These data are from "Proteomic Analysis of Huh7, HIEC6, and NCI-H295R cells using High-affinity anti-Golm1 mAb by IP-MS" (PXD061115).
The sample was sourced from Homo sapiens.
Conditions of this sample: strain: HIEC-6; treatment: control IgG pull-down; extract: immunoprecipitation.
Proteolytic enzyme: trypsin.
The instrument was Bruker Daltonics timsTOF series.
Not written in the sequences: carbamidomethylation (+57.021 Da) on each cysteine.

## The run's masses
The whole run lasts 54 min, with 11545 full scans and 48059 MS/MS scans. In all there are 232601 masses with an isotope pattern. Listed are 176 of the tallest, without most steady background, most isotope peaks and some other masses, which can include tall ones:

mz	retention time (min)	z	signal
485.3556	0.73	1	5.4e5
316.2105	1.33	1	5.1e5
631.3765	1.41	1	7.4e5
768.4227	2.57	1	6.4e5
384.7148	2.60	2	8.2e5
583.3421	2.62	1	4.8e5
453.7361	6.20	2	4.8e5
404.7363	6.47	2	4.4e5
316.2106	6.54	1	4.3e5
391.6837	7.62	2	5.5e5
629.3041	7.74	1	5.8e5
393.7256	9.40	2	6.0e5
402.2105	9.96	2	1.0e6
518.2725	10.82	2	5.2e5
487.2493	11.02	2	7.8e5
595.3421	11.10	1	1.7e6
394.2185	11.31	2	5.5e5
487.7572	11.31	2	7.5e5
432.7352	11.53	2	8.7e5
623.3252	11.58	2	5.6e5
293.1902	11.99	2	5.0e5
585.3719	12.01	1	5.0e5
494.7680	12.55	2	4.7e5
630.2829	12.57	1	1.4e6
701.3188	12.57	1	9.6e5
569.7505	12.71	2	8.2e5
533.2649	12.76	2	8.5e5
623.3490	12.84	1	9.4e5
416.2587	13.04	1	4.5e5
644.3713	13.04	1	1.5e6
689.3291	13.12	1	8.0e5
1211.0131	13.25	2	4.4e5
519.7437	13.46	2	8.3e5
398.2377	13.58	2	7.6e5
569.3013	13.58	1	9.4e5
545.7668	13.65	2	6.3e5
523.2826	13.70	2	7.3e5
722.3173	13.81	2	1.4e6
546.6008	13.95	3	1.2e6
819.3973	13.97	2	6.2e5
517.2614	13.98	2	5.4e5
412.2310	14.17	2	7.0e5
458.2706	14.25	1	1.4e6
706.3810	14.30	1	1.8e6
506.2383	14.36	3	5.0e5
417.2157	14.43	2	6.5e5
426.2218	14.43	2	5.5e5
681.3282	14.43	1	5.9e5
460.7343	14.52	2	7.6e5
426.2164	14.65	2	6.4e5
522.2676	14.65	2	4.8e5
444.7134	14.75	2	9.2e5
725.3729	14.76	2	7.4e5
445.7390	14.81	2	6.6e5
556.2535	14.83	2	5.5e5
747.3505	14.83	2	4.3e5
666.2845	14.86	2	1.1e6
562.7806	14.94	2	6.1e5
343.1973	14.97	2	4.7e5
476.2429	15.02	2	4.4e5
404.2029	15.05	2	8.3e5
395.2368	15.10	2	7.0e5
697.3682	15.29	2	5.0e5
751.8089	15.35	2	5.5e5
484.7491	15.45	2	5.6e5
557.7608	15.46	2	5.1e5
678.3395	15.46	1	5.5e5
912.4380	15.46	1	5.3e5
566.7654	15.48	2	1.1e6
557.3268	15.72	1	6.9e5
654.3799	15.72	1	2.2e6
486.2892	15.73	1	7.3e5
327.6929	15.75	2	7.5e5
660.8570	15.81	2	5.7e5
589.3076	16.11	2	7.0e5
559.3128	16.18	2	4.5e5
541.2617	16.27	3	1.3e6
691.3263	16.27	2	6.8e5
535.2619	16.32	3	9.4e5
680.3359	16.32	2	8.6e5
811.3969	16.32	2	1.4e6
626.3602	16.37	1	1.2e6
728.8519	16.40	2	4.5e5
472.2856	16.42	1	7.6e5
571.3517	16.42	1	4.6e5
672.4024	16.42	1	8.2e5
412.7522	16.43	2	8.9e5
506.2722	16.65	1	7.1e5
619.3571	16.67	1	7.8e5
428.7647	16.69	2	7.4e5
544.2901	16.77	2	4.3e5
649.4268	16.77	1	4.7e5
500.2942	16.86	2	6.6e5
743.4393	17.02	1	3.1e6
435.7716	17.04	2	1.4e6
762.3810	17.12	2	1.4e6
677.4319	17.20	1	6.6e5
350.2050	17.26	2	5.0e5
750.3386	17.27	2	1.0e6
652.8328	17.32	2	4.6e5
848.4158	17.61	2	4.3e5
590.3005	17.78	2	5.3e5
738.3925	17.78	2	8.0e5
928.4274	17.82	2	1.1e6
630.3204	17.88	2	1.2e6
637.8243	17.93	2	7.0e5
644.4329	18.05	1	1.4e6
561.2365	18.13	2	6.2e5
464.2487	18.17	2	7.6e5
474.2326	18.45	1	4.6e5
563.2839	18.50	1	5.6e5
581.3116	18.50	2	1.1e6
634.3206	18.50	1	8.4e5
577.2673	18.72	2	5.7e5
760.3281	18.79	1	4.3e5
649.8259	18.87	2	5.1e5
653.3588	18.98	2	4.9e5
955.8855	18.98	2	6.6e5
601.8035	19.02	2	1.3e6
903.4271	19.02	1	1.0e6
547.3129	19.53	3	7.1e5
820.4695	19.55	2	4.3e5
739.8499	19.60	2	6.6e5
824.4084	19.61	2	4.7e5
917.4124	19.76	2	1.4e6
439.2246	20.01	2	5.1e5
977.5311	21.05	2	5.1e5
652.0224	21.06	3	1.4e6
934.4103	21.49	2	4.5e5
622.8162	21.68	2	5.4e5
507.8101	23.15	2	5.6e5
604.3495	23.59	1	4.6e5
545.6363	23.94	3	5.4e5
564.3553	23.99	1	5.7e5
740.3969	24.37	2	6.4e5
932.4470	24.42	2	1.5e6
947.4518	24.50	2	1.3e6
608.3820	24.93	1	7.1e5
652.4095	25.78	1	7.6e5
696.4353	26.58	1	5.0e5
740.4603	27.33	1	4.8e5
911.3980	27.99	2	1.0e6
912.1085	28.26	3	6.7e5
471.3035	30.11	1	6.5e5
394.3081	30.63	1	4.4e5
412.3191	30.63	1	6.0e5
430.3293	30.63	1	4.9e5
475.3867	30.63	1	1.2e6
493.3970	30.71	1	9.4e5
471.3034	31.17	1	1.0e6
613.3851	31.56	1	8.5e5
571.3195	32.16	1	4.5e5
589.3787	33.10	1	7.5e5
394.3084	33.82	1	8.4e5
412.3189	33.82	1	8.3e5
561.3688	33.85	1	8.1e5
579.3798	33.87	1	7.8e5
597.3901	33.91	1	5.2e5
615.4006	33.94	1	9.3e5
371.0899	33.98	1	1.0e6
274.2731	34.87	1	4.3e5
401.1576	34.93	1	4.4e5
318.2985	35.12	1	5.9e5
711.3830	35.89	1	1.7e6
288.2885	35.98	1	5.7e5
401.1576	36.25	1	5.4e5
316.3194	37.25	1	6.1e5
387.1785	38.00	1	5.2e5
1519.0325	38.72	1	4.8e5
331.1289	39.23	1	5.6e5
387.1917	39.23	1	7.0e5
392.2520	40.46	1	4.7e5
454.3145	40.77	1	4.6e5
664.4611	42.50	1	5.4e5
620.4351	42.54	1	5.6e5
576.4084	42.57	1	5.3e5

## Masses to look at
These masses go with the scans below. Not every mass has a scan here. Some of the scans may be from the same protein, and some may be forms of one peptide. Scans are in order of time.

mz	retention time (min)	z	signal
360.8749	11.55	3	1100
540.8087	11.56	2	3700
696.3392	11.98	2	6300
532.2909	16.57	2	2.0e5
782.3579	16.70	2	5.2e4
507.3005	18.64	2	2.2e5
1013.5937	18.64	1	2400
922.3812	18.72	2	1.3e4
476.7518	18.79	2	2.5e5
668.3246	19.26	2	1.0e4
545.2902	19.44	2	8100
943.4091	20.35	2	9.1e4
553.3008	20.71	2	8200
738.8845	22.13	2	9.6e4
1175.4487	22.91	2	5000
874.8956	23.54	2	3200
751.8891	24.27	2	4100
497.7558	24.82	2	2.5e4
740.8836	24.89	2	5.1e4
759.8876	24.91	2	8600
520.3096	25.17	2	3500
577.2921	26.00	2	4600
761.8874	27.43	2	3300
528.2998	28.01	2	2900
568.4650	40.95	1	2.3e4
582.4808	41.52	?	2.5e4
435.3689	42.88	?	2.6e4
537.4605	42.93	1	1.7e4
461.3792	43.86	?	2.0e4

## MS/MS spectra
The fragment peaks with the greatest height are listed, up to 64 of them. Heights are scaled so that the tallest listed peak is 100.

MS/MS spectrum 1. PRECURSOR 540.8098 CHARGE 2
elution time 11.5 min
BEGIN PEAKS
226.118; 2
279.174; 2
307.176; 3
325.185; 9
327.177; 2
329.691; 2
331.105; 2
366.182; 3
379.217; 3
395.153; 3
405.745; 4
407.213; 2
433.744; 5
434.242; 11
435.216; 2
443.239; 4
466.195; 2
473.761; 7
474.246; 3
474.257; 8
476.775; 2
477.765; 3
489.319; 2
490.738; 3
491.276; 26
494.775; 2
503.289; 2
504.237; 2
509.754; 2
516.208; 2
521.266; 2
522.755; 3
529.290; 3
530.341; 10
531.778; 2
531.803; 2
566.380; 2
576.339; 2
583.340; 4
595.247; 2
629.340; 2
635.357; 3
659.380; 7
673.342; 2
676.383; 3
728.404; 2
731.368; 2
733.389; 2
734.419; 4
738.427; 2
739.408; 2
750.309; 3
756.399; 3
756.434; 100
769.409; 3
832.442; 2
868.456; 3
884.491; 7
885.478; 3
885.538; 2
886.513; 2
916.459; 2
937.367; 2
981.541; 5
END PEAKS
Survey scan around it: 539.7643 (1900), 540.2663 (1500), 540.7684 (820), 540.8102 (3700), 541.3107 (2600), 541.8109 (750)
Peaks accounted for:
y5: 530.341
y6 +E: 659.380
y7 +P: 756.434
y8 +Q: 884.491
y9 +P: 981.541
y9(2+): 491.276
b3 +VPQ: 325.185
y7-H2O: 738.427
y7-NH3: 739.408
y8-H2O(2+): 433.744
b3-H2O: 307.176
precursor-H2O(2+): 531.803
internal-PQ: 226.118
Match: VPQPEGLGRK [99%]
Source protein: Isoform 4 of Plectin (PLEC, Q15149-4)

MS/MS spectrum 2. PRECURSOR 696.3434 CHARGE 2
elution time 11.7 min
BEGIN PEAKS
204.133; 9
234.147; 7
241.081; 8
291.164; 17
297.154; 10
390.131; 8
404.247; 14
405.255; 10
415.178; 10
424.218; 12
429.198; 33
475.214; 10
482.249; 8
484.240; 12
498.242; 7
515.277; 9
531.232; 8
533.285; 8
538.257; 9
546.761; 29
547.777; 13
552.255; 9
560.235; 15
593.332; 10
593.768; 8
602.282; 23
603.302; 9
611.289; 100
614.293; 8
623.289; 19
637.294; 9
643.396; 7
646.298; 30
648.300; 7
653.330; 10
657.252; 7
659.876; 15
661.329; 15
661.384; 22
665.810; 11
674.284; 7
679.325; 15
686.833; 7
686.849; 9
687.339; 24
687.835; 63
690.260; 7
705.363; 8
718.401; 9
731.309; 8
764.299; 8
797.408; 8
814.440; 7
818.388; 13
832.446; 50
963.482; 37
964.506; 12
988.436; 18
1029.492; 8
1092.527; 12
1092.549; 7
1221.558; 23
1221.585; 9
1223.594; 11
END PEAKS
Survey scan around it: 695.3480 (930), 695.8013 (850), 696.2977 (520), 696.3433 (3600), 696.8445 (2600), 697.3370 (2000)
Peaks accounted for:
y2 +GK: 204.133
y3 +S: 291.164
y4 +I: 404.247
y5 +E: 533.285
y6 +K: 661.384
y7 +G: 718.401
y8 +N: 832.446
y9 +M: 963.482
y9(2+): 482.249
y10 +E: 1092.527
y10(2+): 546.761
y11 +E: 1221.585
y11(2+): 611.289
b4: 429.198
b5 +M: 560.235
b6 +N: 674.284
b7 +G: 731.309
b9 +KE: 988.436
b12(2+) +ISG: 623.289
y5-H2O: 515.277
y8-H2O: 814.440
y10-NH3(2+): 538.257
y11-H2O(2+): 602.282
b6-NH3: 657.252
b12-H2O(2+): 614.293
precursor-H2O(2+): 687.339
precursor-NH3(2+): 687.835
internal-EEM: 390.131
Match: AVEEMNGKEISGK [99%]
Source protein: Polyadenylate-binding protein 4 (PABPC4, Q13310)

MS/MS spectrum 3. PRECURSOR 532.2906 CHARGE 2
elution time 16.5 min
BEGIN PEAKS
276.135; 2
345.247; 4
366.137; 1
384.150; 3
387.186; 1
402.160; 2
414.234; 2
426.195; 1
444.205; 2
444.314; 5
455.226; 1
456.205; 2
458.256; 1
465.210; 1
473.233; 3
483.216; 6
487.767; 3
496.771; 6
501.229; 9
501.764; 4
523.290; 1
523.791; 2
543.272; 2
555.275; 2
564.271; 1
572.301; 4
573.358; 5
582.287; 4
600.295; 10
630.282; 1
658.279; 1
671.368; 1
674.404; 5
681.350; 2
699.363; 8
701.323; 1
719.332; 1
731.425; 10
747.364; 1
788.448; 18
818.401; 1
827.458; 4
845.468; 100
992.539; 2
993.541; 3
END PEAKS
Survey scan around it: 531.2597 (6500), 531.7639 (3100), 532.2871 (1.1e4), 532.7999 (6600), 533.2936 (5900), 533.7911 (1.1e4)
Peaks accounted for:
y3 +VVK: 345.247
y4 +V: 444.314
y5 +E: 573.358
y6 +T: 674.404
y7 +G: 731.425
y8 +G: 788.448
y9 +G: 845.468
y10 +F: 992.539
y10(2+): 496.771
b3 +AFG: 276.135
b8: 719.332
b9 +V: 818.401
y9-H2O: 827.458
y9-H2O(2+): 414.234
y10-H2O(2+): 487.767
b8-H2O: 701.323
precursor-H2O(2+): 523.290
internal-GTEV: 387.186
Match: AFGGGTEVVVK [99%]

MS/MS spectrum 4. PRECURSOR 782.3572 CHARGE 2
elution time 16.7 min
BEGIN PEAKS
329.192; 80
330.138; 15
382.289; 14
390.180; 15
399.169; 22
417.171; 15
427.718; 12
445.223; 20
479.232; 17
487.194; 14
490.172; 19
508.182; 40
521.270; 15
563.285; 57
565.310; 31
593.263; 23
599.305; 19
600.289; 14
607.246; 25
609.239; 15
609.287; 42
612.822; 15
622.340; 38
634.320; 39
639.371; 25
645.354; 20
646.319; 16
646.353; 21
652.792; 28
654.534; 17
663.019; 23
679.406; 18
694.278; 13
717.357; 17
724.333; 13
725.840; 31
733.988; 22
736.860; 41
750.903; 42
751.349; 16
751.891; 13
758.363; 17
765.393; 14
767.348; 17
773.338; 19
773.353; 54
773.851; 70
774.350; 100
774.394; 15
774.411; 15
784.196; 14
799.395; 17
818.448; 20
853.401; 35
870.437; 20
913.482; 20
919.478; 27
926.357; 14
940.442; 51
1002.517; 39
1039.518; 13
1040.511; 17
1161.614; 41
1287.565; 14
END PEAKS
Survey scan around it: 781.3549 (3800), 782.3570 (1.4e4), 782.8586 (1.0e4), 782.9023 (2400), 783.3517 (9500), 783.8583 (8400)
Peaks accounted for:
y3 +PGR: 329.192
y6 +GPR: 639.371
y7 +C: 799.395
y8 +A: 870.437
y9(2+) +S: 479.232
y13(2+): 725.840
b4: 508.182
b5 +V: 607.246
b6 +S: 694.278
y5-NH3: 565.310
y6-NH3: 622.340
y8-NH3: 853.401
y9-NH3: 940.442
y10-NH3: 1039.518
b3-H2O: 330.138
b4-H2O: 490.172
precursor-H2O(2+): 773.353
precursor-NH3(2+): 773.851
precursor-NH3(2+)+i: 774.350
Match: (ac)-AFSCVSACGPRPGR [90%]

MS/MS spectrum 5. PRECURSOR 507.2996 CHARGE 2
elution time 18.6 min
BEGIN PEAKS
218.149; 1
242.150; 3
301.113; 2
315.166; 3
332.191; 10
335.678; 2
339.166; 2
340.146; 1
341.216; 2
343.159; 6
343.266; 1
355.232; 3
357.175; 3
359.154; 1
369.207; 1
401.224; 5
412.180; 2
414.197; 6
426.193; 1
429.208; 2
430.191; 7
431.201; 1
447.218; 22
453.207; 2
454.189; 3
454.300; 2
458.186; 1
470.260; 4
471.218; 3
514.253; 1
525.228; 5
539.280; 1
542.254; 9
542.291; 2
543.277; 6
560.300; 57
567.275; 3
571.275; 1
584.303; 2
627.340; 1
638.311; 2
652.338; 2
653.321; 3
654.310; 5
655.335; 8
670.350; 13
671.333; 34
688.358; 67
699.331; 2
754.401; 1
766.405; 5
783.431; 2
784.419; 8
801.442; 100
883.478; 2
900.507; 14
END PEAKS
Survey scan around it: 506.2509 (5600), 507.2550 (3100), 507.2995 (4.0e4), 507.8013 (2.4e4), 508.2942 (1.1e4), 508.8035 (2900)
Peaks accounted for:
y2 +AK: 218.149
y3 +N: 332.191
y4 +D: 447.218
y5 +I: 560.300
y6 +Q: 688.358
y7 +L: 801.442
y7(2+): 401.224
y8 +V: 900.507
b4: 454.300
y3-NH3: 315.166
y4-H2O: 429.208
y4-NH3: 430.191
y5-H2O: 542.291
y5-NH3: 543.277
y6-H2O: 670.350
y6-NH3: 671.333
y6-H2O(2+): 335.678
y7-H2O: 783.431
y7-NH3: 784.419
y8-NH3: 883.478
internal-LQ: 242.150
internal-DNA: 301.113
internal-VLQ: 341.216
internal-IDN: 343.159
internal-LQI: 355.232
internal-QID: 357.175
internal-IDNA: 414.197
internal-LQID: 470.260
internal-QIDN: 471.218
Match: LVLQIDNAK [99%]
Source protein: Keratin, type I cuticular Ha6 (KRT36, O76013) (or a close relative), a common contaminant

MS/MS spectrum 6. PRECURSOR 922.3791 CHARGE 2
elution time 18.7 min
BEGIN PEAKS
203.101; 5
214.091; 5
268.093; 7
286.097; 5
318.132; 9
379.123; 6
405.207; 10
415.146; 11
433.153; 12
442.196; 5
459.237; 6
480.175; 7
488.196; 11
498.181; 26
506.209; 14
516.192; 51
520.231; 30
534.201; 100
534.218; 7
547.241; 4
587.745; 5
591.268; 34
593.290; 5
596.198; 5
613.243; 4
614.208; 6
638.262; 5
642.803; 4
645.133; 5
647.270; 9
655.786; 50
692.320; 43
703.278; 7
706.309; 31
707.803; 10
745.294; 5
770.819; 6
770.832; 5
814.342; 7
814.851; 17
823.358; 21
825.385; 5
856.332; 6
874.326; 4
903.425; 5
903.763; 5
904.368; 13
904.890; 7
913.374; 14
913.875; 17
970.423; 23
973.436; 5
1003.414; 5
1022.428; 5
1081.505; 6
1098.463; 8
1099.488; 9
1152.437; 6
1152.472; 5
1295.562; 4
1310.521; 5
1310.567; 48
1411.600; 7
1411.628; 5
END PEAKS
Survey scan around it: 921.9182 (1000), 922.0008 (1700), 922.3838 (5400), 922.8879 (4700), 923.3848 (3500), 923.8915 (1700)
Peaks accounted for:
y3 +ETR: 405.207
y4 +D: 520.231
y5 +A: 591.268
y6 +T: 692.320
y7 +M: 823.358
y8 +F: 970.423
y9 +Q: 1098.463
y11 +PD: 1310.567
y11(2+): 655.786
y12 +T: 1411.628
y12(2+): 706.309
y13(2+) +E: 770.832
y14(2+) +S: 814.342
b4: 433.153
b5 +T: 534.201
b8 +PDQ: 874.326
b10 +FM: 1152.437
y11-NH3(2+): 647.270
b3-H2O: 286.097
b4-H2O: 415.146
b5-H2O: 516.192
b6-H2O: 613.243
b8-H2O: 856.332
b9-H2O: 1003.414
a5: 506.209
precursor-H2O(2+): 913.374
precursor-NH3(2+): 913.875
Match: ESSETPDQFMTADETR [99%]
Source protein: CD44 antigen (CD44, P16070)

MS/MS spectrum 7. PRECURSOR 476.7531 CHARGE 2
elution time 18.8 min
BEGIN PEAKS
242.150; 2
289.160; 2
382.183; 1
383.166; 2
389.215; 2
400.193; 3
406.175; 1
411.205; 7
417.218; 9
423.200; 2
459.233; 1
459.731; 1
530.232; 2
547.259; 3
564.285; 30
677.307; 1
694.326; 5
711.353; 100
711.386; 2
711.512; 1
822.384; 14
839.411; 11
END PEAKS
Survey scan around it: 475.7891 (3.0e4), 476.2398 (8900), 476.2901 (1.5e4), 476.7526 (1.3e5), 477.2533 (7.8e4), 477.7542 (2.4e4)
Peaks accounted for:
y2 +NR: 289.160
y3 +Q: 417.218
y4 +F: 564.285
y5 +F: 711.353
y6 +Q: 839.411
b2 +LQ: 242.150
b3 +F: 389.215
y3-NH3: 400.193
y4-NH3: 547.259
y5-NH3: 694.326
y6-NH3: 822.384
internal-QFF: 423.200
Match: LQFFQNR [99%]

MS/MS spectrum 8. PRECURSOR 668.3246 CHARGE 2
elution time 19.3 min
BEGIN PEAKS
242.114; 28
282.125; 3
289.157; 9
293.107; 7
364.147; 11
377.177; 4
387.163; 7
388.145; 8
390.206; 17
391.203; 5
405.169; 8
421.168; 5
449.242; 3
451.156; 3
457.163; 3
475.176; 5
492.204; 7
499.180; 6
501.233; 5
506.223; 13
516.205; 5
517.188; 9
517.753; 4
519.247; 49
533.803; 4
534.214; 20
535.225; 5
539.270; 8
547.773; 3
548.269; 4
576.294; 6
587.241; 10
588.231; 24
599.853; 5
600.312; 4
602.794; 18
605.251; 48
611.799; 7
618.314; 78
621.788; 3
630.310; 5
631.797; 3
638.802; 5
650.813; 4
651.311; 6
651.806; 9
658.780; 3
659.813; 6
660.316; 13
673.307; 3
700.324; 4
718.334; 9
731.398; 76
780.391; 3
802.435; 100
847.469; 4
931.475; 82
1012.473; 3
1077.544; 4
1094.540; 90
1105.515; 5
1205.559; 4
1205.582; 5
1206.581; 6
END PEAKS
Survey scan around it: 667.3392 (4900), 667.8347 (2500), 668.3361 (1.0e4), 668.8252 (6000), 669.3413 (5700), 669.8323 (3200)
Peaks accounted for:
y2 +NR: 289.157
y3 +T: 390.206
y4 +E: 519.247
y5 +V: 618.314
y6 +L: 731.398
y7 +A: 802.435
y8 +E: 931.475
y9 +Y: 1094.540
y9(2+): 547.773
y10(2+) +Q: 611.799
b2 +(ac)-AQ: 242.114
b3 +Y: 405.169
b4 +E: 534.214
b5 +A: 605.251
b6 +L: 718.334
y4-H2O: 501.233
y10-NH3: 1205.559
y10-H2O(2+): 602.794
b3-H2O: 387.163
b3-NH3: 388.145
b4-H2O: 516.205
b4-NH3: 517.188
b5-H2O: 587.241
b6-H2O: 700.324
a3: 377.177
a4: 506.223
precursor-NH3(2+): 659.813
internal-YEA: 364.147
internal-QYE: 421.168
internal-QYEA: 492.204
Match: (ac)-AQYEALVETNR [30%]; something else [70%]

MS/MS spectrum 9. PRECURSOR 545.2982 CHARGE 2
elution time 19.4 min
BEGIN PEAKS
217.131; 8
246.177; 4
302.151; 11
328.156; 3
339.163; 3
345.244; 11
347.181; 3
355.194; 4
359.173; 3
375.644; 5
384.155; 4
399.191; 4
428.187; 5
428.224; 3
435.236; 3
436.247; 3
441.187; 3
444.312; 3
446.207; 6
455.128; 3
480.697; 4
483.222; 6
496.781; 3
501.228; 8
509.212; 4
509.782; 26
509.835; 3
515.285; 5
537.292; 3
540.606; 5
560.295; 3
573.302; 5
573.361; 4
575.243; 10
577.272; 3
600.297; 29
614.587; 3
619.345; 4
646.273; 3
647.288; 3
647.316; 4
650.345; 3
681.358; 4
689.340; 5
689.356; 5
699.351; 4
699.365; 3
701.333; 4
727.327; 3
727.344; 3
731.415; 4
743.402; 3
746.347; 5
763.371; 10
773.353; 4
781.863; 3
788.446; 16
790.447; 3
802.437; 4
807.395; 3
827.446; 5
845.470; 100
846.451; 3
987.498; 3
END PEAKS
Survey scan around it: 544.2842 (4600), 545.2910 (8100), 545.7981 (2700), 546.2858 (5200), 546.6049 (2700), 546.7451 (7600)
Compared with scan 3, this peptide measures about 26.02 Da heavier. Shared peaks include that scan's y3, y4, y5, y8, y9 and y10(2+). Shifted by that mass: scan 3's b3 to 302.151.
Peaks accounted for:
y2 +VK: 246.177
y3 +V: 345.244
y4 +V: 444.312
y5 +E: 573.361
y8 +GGT: 788.446
y9 +G: 845.470
y10(2+) +F: 496.781
b3 +(+26)-AFG: 302.151
b4 +G: 359.173
b7 +GTE: 646.273
y9-H2O: 827.446
b8-H2O: 727.344
a2: 217.131
Match: (+26)-AFGGGTEVVVK [75%]; something else [25%]

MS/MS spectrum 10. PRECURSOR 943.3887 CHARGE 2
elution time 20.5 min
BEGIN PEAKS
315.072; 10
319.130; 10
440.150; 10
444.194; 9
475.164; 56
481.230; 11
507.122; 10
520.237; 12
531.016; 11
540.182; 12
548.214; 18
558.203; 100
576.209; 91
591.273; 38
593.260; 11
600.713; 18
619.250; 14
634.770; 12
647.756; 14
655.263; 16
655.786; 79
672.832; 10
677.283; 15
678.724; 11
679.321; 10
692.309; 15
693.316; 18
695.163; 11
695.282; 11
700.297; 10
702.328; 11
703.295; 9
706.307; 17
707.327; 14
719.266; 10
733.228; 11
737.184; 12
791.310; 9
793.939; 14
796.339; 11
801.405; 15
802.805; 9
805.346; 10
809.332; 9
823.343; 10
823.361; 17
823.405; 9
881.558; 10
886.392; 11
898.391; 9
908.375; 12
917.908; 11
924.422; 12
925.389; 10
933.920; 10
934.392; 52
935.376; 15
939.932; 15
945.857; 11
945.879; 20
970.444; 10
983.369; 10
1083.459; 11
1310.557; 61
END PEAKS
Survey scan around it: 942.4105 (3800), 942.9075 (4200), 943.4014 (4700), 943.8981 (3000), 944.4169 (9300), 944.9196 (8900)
Peaks accounted for:
y4: 520.237
y5 +A: 591.273
y6 +T: 692.309
y7 +M: 823.361
y8 +F: 970.444
y11 +PDQ: 1310.557
y11(2+): 655.786
y12(2+) +T: 706.307
b4: 475.164
b5 +T: 576.209
y7-H2O: 805.346
b5-H2O: 558.203
b6-H2O: 655.263
a5: 548.214
precursor-H2O(2+): 934.392
internal-PDQFM: 619.250
Match: (ac)-ESSETPDQFMTADETR [40%]; something else [60%]
Source protein: CD44 antigen (CD44, P16070), if the peptide is right

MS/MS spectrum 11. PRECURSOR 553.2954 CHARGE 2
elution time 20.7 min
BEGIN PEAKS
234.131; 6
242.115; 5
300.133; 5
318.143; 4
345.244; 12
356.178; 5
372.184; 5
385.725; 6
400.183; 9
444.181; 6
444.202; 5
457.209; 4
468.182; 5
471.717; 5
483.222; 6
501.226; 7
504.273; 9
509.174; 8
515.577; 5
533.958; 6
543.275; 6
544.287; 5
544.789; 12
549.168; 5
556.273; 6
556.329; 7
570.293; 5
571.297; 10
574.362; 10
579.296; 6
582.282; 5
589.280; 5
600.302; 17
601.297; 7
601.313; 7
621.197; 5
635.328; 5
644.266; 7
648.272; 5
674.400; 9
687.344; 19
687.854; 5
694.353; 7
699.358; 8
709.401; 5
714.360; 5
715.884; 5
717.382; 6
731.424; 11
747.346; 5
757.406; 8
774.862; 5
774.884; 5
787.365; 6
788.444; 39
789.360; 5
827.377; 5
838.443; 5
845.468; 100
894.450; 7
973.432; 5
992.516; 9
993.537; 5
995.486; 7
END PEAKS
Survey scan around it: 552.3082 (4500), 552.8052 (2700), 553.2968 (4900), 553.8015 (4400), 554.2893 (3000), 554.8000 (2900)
Against scan 3, this peptide measures about 42.01 Da heavier. Recurring here: that scan's y3, y6, y7, y8 and y9. Shifted by that mass: scan 3's b3 to 318.143.
Peaks accounted for:
y3 +VVK: 345.244
y6 +TEV: 674.400
y7 +G: 731.424
y8 +G: 788.444
y9 +G: 845.468
b3 +(ac)-AFG: 318.143
y5-NH3: 556.329
y8-H2O(2+): 385.725
b3-H2O: 300.133
b7-H2O: 644.266
precursor-H2O(2+): 544.287
Match: (ac)-AFGGGTEVVVK [85%]; something else [15%]

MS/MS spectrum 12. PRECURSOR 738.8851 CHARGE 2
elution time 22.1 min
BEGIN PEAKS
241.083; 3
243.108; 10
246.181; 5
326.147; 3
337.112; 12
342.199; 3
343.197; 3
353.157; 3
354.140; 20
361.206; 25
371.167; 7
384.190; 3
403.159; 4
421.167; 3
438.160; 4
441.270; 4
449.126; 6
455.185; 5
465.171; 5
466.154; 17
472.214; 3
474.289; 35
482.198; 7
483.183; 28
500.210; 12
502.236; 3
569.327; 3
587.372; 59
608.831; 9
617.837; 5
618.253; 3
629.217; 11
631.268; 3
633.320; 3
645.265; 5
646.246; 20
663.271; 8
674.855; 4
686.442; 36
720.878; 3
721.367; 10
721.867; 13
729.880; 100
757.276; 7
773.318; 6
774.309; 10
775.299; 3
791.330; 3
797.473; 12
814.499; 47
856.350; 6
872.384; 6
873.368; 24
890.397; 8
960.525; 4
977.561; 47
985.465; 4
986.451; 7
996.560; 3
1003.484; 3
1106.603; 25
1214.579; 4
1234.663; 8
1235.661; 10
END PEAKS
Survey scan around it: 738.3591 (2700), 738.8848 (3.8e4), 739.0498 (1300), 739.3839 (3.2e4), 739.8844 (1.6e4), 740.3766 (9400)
Peaks accounted for:
y2 +VK: 246.181
y3 +D: 361.206
y4 +L: 474.289
y5 +L: 587.372
y6 +V: 686.442
y7 +Q: 814.499
y8 +Y: 977.561
y9 +E: 1106.603
y10 +Q: 1234.663
y10(2+): 617.837
y11(2+) +N: 674.855
b2 +QN: 243.108
b3 +Q: 371.167
b4 +E: 500.210
b5 +Y: 663.271
b6 +Q: 791.330
b7 +V: 890.397
b8 +L: 1003.484
y3-H2O: 343.197
y7-NH3: 797.473
y8-NH3: 960.525
y10-H2O(2+): 608.831
b3-H2O: 353.157
b3-NH3: 354.140
b4-H2O: 482.198
b4-NH3: 483.183
b5-H2O: 645.265
b5-NH3: 646.246
b6-H2O: 773.318
b6-NH3: 774.309
b7-H2O: 872.384
b7-NH3: 873.368
b8-H2O: 985.465
b8-NH3: 986.451
b10-NH3: 1214.579
a4: 472.214
precursor-H2O(2+): 729.880
internal-LLD: 342.199
internal-VLLD: 441.270
y10+i: 1235.661
Match: QNQEYQVLLDVK [99%]
Source protein: Keratin, type I cuticular Ha6 (KRT36, O76013) (or a close relative), a common contaminant

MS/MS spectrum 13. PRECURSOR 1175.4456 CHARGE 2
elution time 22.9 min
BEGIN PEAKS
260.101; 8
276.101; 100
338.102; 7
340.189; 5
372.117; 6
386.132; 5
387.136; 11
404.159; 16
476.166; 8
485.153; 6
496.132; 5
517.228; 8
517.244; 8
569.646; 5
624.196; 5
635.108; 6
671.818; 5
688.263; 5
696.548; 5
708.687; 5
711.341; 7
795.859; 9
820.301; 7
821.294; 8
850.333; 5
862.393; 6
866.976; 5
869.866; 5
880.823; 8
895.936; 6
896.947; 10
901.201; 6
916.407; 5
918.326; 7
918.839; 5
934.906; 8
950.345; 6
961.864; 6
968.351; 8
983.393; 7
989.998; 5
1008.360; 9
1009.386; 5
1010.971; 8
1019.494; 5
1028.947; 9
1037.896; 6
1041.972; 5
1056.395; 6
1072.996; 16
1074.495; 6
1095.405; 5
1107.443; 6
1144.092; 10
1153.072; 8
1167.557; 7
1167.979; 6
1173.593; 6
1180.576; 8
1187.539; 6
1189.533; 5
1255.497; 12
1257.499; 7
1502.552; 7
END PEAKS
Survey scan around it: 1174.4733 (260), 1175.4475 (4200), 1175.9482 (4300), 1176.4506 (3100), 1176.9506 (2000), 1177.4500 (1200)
Peaks accounted for:
y2 +PC: 276.101
y3 +Q: 404.159
y4 +L: 517.244
y9: 1008.360
y10 +S: 1095.405
b8: 821.294
b9 +F: 968.351
b12 +SSL: 1255.497
b14 +SC: 1502.552
y3-NH3: 387.136
b9-H2O: 950.345
Match: TGSCCGPTFSSLSCGGGCLQPC [90%]

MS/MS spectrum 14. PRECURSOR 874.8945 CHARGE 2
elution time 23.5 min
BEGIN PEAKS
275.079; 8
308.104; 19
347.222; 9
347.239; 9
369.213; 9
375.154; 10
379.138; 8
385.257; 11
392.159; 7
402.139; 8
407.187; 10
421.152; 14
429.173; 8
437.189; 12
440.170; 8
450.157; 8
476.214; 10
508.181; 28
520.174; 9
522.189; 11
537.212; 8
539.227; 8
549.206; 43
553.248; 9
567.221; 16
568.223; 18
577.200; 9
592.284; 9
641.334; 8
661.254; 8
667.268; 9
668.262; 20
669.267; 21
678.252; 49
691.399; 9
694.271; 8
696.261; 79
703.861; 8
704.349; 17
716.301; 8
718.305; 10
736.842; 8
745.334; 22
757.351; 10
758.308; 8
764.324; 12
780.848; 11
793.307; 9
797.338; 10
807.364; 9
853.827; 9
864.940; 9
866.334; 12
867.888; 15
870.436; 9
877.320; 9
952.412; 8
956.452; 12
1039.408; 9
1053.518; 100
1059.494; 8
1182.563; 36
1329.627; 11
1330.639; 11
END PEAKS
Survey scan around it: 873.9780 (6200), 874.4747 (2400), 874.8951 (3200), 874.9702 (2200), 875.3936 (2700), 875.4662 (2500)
Peaks accounted for:
y3 +VTK: 347.222
y5 +YM: 641.334
y9: 1053.518
y10 +E: 1182.563
y11 +F: 1329.627
y12(2+) +C: 745.334
y13(2+) +A: 780.848
b5: 567.221
b6 +E: 696.261
b7 +P: 793.307
b4-H2O: 402.139
b5-H2O: 549.206
b6-H2O: 678.252
a5: 539.227
a6: 668.262
internal-CF: 308.104
internal-ACF: 379.138
internal-ACFE: 508.181
y11+i: 1330.639
Match: TSACFEPSLDYMVTK [99%]
Source protein: Carbamoyl-phosphate synthase [ammonia], mitochondrial (CPS1, P31327)

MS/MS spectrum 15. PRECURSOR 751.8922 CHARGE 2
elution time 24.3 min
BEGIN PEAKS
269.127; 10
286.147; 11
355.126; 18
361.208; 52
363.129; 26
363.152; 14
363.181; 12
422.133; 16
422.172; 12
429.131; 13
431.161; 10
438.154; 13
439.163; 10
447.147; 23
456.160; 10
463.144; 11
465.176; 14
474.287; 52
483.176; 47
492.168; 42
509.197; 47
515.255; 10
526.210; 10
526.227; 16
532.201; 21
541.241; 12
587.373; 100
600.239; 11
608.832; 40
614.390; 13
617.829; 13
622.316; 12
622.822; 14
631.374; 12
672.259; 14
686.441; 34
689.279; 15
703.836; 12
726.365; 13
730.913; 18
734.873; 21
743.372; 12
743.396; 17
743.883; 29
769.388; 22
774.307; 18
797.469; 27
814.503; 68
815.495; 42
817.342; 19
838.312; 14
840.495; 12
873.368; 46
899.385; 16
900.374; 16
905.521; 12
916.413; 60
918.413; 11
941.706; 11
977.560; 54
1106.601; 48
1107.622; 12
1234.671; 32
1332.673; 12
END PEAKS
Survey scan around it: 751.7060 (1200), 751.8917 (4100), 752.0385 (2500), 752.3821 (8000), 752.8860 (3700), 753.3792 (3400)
Against scan 12, the neutral mass is about 26.01 Da heavier. Shared peaks include that scan's y4, y5, y6, y7, y8, y9, y10 and y10(2+). Shifted by that mass: scan 12's b2 to 269.127, b4 to 526.227, b5 to 689.279, b6 to 817.342, b7 to 916.413.
Peaks accounted for:
y3 +DVK: 361.208
y4 +L: 474.287
y5 +L: 587.373
y6 +V: 686.441
y7 +Q: 814.503
y8 +Y: 977.560
y9 +E: 1106.601
y10 +Q: 1234.671
y10(2+): 617.829
b2 +(+26)-QN: 269.127
b4 +QE: 526.227
b5 +Y: 689.279
b6 +Q: 817.342
b7 +V: 916.413
y7-NH3: 797.469
y10-H2O(2+): 608.832
b4-NH3: 509.197
b5-NH3: 672.259
b7-NH3: 899.385
precursor-NH3(2+): 743.372
Match: (+26)-QNQEYQVLLDVK [80%]; something else [20%]
Source protein: Keratin, type I cuticular Ha6 (KRT36, O76013) (or a close relative), a common contaminant, if the peptide is right

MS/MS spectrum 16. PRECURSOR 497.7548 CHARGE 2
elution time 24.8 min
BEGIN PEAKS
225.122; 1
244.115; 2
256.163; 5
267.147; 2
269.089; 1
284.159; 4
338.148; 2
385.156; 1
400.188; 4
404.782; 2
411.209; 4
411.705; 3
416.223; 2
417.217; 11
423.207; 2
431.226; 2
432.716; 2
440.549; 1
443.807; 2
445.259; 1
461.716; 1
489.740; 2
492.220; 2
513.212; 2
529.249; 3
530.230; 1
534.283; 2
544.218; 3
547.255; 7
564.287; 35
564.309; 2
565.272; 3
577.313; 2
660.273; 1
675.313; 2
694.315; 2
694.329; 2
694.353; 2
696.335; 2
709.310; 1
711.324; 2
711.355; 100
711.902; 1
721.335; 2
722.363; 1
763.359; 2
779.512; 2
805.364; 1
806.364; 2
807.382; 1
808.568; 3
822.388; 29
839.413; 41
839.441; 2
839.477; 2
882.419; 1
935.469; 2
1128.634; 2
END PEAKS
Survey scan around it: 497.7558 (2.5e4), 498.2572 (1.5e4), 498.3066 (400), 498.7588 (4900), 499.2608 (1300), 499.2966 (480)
Relative to scan 7, the neutral mass is about 42.00 Da heavier. The peaks in common include scan 7's y3, y4, y5 and y6. Moved by the same mass: scan 7's b2 to 284.159, b3 to 431.226.
Peaks accounted for:
y3 +QNR: 417.217
y4 +F: 564.287
y5 +F: 711.355
y6 +Q: 839.413
b2 +(ac)-LQ: 284.159
b3 +F: 431.226
y3-NH3: 400.188
y4-NH3: 547.255
y5-NH3: 694.329
y6-NH3: 822.388
a2: 256.163
Match: (ac)-LQFFQNR [90%]

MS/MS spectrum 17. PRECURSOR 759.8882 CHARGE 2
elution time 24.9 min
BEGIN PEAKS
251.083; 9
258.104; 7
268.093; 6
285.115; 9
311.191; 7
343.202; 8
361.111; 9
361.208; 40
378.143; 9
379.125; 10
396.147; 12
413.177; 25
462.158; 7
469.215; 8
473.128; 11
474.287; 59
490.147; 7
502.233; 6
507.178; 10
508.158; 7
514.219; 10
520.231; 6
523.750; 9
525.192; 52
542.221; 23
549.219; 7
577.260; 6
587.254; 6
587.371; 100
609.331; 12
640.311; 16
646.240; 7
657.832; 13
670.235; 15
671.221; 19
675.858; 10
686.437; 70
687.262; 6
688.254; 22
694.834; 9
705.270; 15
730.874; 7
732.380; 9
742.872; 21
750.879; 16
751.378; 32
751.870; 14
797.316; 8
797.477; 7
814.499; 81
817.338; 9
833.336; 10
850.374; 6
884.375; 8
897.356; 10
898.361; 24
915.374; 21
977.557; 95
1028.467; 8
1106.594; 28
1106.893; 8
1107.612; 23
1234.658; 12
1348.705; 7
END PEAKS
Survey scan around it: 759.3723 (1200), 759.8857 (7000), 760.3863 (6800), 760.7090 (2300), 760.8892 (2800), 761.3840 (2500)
Relative to scan 12, the neutral mass is about 42.01 Da heavier. The peaks in common include that scan's y3, y4, y5, y6, y7, y8, y9 and y10. Moved by the same mass: that scan's b2 to 285.115, b3 to 413.177, b4 to 542.221, b5 to 705.270, b6 to 833.336.
Peaks accounted for:
y3 +DVK: 361.208
y4 +L: 474.287
y5 +L: 587.371
y6 +V: 686.437
y7 +Q: 814.499
y8 +Y: 977.557
y9 +E: 1106.594
y10 +Q: 1234.658
y11 +N: 1348.705
b2 +(ac)-QN: 285.115
b3 +Q: 413.177
b4 +E: 542.221
b5 +Y: 705.270
b6 +Q: 833.336
y3-H2O: 343.202
y7-NH3: 797.477
y10-NH3(2+): 609.331
b2-NH3: 268.093
b3-NH3: 396.147
b4-NH3: 525.192
b5-H2O: 687.262
b5-NH3: 688.254
b7-NH3: 915.374
b8-NH3: 1028.467
a4: 514.219
precursor-H2O(2+): 750.879
precursor-NH3(2+): 751.378
internal-QE: 258.104
Match: (ac)-QNQEYQVLLDVK [85%]; something else [15%]
Source protein: Keratin, type I cuticular Ha6 (KRT36, O76013) (or a close relative), a common contaminant

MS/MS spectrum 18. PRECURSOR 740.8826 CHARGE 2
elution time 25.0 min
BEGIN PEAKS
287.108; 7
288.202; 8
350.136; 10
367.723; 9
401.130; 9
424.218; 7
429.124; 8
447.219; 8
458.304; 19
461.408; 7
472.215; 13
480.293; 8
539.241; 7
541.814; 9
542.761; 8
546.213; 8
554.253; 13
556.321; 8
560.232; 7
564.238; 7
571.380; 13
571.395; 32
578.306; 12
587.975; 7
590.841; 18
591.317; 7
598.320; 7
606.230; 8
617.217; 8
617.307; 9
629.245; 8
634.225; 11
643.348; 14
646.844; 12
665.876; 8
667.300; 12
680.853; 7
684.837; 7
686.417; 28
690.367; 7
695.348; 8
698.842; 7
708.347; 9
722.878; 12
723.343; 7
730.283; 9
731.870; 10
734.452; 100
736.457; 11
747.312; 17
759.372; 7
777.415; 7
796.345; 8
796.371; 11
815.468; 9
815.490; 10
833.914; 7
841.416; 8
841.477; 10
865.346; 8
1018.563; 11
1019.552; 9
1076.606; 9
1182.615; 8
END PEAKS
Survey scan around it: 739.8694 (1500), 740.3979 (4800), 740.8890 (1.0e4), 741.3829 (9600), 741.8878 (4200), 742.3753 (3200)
Peaks accounted for:
y2 +LR: 288.202
y4 +AV: 458.304
y5 +L: 571.395
y6 +Y: 734.452
y9 +DNL: 1076.606
y11(2+) +SE: 646.844
y12(2+) +S: 690.367
b6: 634.225
b7 +L: 747.312
b7-NH3: 730.283
a6: 606.230
precursor-H2O(2+): 731.870
Match: TSSEDNLYLAVLR [99%]
Source protein: Isoform 4 of Plectin (PLEC, Q15149-4)

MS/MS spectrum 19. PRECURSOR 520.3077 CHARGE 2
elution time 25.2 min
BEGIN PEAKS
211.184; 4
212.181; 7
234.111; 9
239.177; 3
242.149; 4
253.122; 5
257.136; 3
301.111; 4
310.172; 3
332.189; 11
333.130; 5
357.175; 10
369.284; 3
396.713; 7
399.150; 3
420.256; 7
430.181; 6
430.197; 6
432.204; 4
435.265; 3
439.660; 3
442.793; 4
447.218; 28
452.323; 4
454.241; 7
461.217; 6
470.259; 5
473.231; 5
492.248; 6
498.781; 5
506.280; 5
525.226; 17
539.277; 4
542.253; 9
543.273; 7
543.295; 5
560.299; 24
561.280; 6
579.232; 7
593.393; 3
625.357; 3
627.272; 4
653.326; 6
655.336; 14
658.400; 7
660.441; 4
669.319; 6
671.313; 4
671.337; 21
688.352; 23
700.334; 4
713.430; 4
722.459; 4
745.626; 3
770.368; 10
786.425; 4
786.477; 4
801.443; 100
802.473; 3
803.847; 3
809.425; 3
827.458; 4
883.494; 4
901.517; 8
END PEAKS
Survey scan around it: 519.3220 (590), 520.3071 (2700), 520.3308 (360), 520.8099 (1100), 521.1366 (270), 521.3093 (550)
Against scan 5, the neutral mass is about 26.02 Da heavier. The peaks in common include scan 5's y3, y4, y5, y6 and y7.
Peaks accounted for:
y3 +NAK: 332.189
y4 +D: 447.218
y5 +I: 560.299
y6 +Q: 688.352
y7 +L: 801.443
b2 +(+26)-LV: 239.177
b5 +LQI: 593.393
y4-NH3: 430.197
y5-NH3: 543.273
y6-NH3: 671.337
y8-NH3: 883.494
a2: 211.184
internal-LQ: 242.149
internal-DNA: 301.111
internal-QID: 357.175
internal-LQID: 470.259
Match: (+26)-LVLQIDNAK [85%]; something else [15%]
Source protein: Keratin, type I cuticular Ha6 (KRT36, O76013) (or a close relative), a common contaminant

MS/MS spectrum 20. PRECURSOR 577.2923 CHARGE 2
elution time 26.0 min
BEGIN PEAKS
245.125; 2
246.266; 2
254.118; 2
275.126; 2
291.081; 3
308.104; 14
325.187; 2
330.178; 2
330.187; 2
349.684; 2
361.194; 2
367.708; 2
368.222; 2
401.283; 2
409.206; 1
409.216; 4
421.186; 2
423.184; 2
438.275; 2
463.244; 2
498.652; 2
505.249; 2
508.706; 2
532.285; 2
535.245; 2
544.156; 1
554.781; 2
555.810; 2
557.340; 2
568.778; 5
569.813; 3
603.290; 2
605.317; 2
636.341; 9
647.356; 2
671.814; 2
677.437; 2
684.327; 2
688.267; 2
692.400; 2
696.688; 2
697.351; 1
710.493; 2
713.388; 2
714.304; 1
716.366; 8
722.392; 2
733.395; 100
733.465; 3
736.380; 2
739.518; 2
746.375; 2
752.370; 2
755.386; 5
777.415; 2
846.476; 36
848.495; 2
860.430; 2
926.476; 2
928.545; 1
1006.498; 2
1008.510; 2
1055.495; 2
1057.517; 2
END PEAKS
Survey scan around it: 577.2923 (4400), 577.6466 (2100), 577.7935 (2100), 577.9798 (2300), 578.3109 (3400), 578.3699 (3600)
Peaks accounted for:
y3 +SFR: 409.216
y5 +NL: 636.341
y6 +P: 733.395
y7 +L: 846.476
y8 +C: 1006.498
b2 +FC: 308.104
b3 +L: 421.186
y6-NH3: 716.366
precursor-NH3(2+): 568.778
internal-LPN: 325.187
Match: FCLPNLSFR [99%]

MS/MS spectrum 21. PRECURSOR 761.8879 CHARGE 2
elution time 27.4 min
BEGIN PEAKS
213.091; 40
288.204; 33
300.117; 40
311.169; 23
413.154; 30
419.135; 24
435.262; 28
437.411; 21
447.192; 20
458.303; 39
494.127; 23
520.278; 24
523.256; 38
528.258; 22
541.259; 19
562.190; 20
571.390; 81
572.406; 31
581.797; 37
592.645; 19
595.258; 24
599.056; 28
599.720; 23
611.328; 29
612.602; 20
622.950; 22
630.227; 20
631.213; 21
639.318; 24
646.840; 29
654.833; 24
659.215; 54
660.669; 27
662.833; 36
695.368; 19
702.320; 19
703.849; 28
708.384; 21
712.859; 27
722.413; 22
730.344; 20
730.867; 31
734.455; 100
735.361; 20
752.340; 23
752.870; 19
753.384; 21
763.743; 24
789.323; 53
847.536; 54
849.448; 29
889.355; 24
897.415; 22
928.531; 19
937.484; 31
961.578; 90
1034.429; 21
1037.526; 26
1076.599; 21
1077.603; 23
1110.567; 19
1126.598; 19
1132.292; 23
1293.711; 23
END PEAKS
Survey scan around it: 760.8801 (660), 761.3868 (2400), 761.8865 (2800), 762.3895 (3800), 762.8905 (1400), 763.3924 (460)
Relative to scan 18, the neutral mass is about 42.01 Da heavier. The peaks in common include scan 18's y2, y4, y5, y6, y9 and y11(2+). Moved by the same mass: that scan's b7 to 789.323.
Peaks accounted for:
y2 +LR: 288.204
y4 +AV: 458.303
y5 +L: 571.390
y6 +Y: 734.455
y7 +L: 847.536
y8 +N: 961.578
y9 +D: 1076.599
y11(2+) +SE: 646.840
b5: 562.190
b7 +NL: 789.323
b2-H2O: 213.091
b3-H2O: 300.117
b6-NH3: 659.215
precursor-NH3(2+): 753.384
y9+i: 1077.603
Match: (ac)-TSSEDNLYLAVLR [85%]; something else [15%]
Source protein: Isoform 4 of Plectin (PLEC, Q15149-4)

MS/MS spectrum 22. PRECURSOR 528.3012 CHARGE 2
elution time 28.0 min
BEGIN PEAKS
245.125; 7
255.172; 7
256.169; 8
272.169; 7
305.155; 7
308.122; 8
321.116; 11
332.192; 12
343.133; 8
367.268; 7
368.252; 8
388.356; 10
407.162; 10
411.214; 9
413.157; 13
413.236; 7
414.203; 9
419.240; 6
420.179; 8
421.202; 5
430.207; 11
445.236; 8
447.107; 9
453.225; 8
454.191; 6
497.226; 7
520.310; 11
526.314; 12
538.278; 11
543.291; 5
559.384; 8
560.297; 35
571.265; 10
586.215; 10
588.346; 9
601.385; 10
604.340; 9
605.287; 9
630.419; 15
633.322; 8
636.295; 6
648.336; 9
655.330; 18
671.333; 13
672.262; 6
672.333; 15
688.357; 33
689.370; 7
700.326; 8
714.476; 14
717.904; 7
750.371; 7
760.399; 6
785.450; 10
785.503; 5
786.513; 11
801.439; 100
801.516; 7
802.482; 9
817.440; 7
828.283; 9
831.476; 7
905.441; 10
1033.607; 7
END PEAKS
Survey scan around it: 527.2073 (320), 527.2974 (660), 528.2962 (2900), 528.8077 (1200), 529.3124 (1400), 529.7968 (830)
Relative to scan 5, this peptide measures about 42.00 Da heavier. Recurring here: that scan's y3, y5, y6 and y7.
Peaks accounted for:
y3 +NAK: 332.192
y5 +ID: 560.297
y6 +Q: 688.357
y7 +L: 801.439
b2 +(ac)-LV: 255.172
b3 +L: 368.252
y6-NH3: 671.333
Match: (ac)-LVLQIDNAK [85%]; something else [15%]
Source protein: Keratin, type I cuticular Ha6 (KRT36, O76013) (or a close relative), a common contaminant

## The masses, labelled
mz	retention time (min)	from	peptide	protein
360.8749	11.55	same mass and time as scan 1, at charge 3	VPQPEGLGRK	PLEC
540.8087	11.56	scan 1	VPQPEGLGRK	PLEC
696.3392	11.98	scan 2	AVEEMNGKEISGK	PABPC4
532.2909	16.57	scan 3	AFGGGTEVVVK	-
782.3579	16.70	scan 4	(ac)-AFSCVSACGPRPGR	-
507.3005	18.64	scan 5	LVLQIDNAK	KRT36 (or a close relative), a contaminant
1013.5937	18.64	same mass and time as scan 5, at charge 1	LVLQIDNAK	KRT36 (or a close relative), a contaminant
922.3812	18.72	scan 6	ESSETPDQFMTADETR	CD44
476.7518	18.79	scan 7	LQFFQNR	-
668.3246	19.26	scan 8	(ac)-AQYEALVETNR (only a guess)	-
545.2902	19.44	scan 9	(+26)-AFGGGTEVVVK (uncertain)	-
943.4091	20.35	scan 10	(ac)-ESSETPDQFMTADETR (only a guess)	CD44, if the peptide is right
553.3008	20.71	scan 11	(ac)-AFGGGTEVVVK	-
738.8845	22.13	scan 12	QNQEYQVLLDVK	KRT36 (or a close relative), a contaminant
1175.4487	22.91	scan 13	TGSCCGPTFSSLSCGGGCLQPC	-
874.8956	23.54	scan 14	TSACFEPSLDYMVTK	CPS1
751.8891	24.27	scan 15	(+26)-QNQEYQVLLDVK (uncertain)	KRT36 (or a close relative), a contaminant, if the peptide is right
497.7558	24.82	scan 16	(ac)-LQFFQNR	-
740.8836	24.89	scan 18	TSSEDNLYLAVLR	PLEC
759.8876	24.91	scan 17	(ac)-QNQEYQVLLDVK	KRT36 (or a close relative), a contaminant
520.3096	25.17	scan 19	(+26)-LVLQIDNAK	KRT36 (or a close relative), a contaminant
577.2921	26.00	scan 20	FCLPNLSFR	-
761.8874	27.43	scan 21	(ac)-TSSEDNLYLAVLR	PLEC
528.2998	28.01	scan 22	(ac)-LVLQIDNAK	KRT36 (or a close relative), a contaminant
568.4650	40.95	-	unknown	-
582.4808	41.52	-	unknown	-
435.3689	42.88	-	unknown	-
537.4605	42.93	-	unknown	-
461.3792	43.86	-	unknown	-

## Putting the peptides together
- Scans 1, 18 and 21: 2 peptides of Isoform 4 of Plectin (PLEC, Q15149-4). These scans cover residues 8-17 and 19-31 of its 4547 residues.
- Scans 5, 12, 17, 19 and 22: 2 peptides of Keratin, type I cuticular Ha6 (KRT36, O76013), a common contaminant. These scans cover residues 164-172 and 372-383 of its 467 residues. 1 of the peptides could also come from a close relative. Scan 15 may belong here too.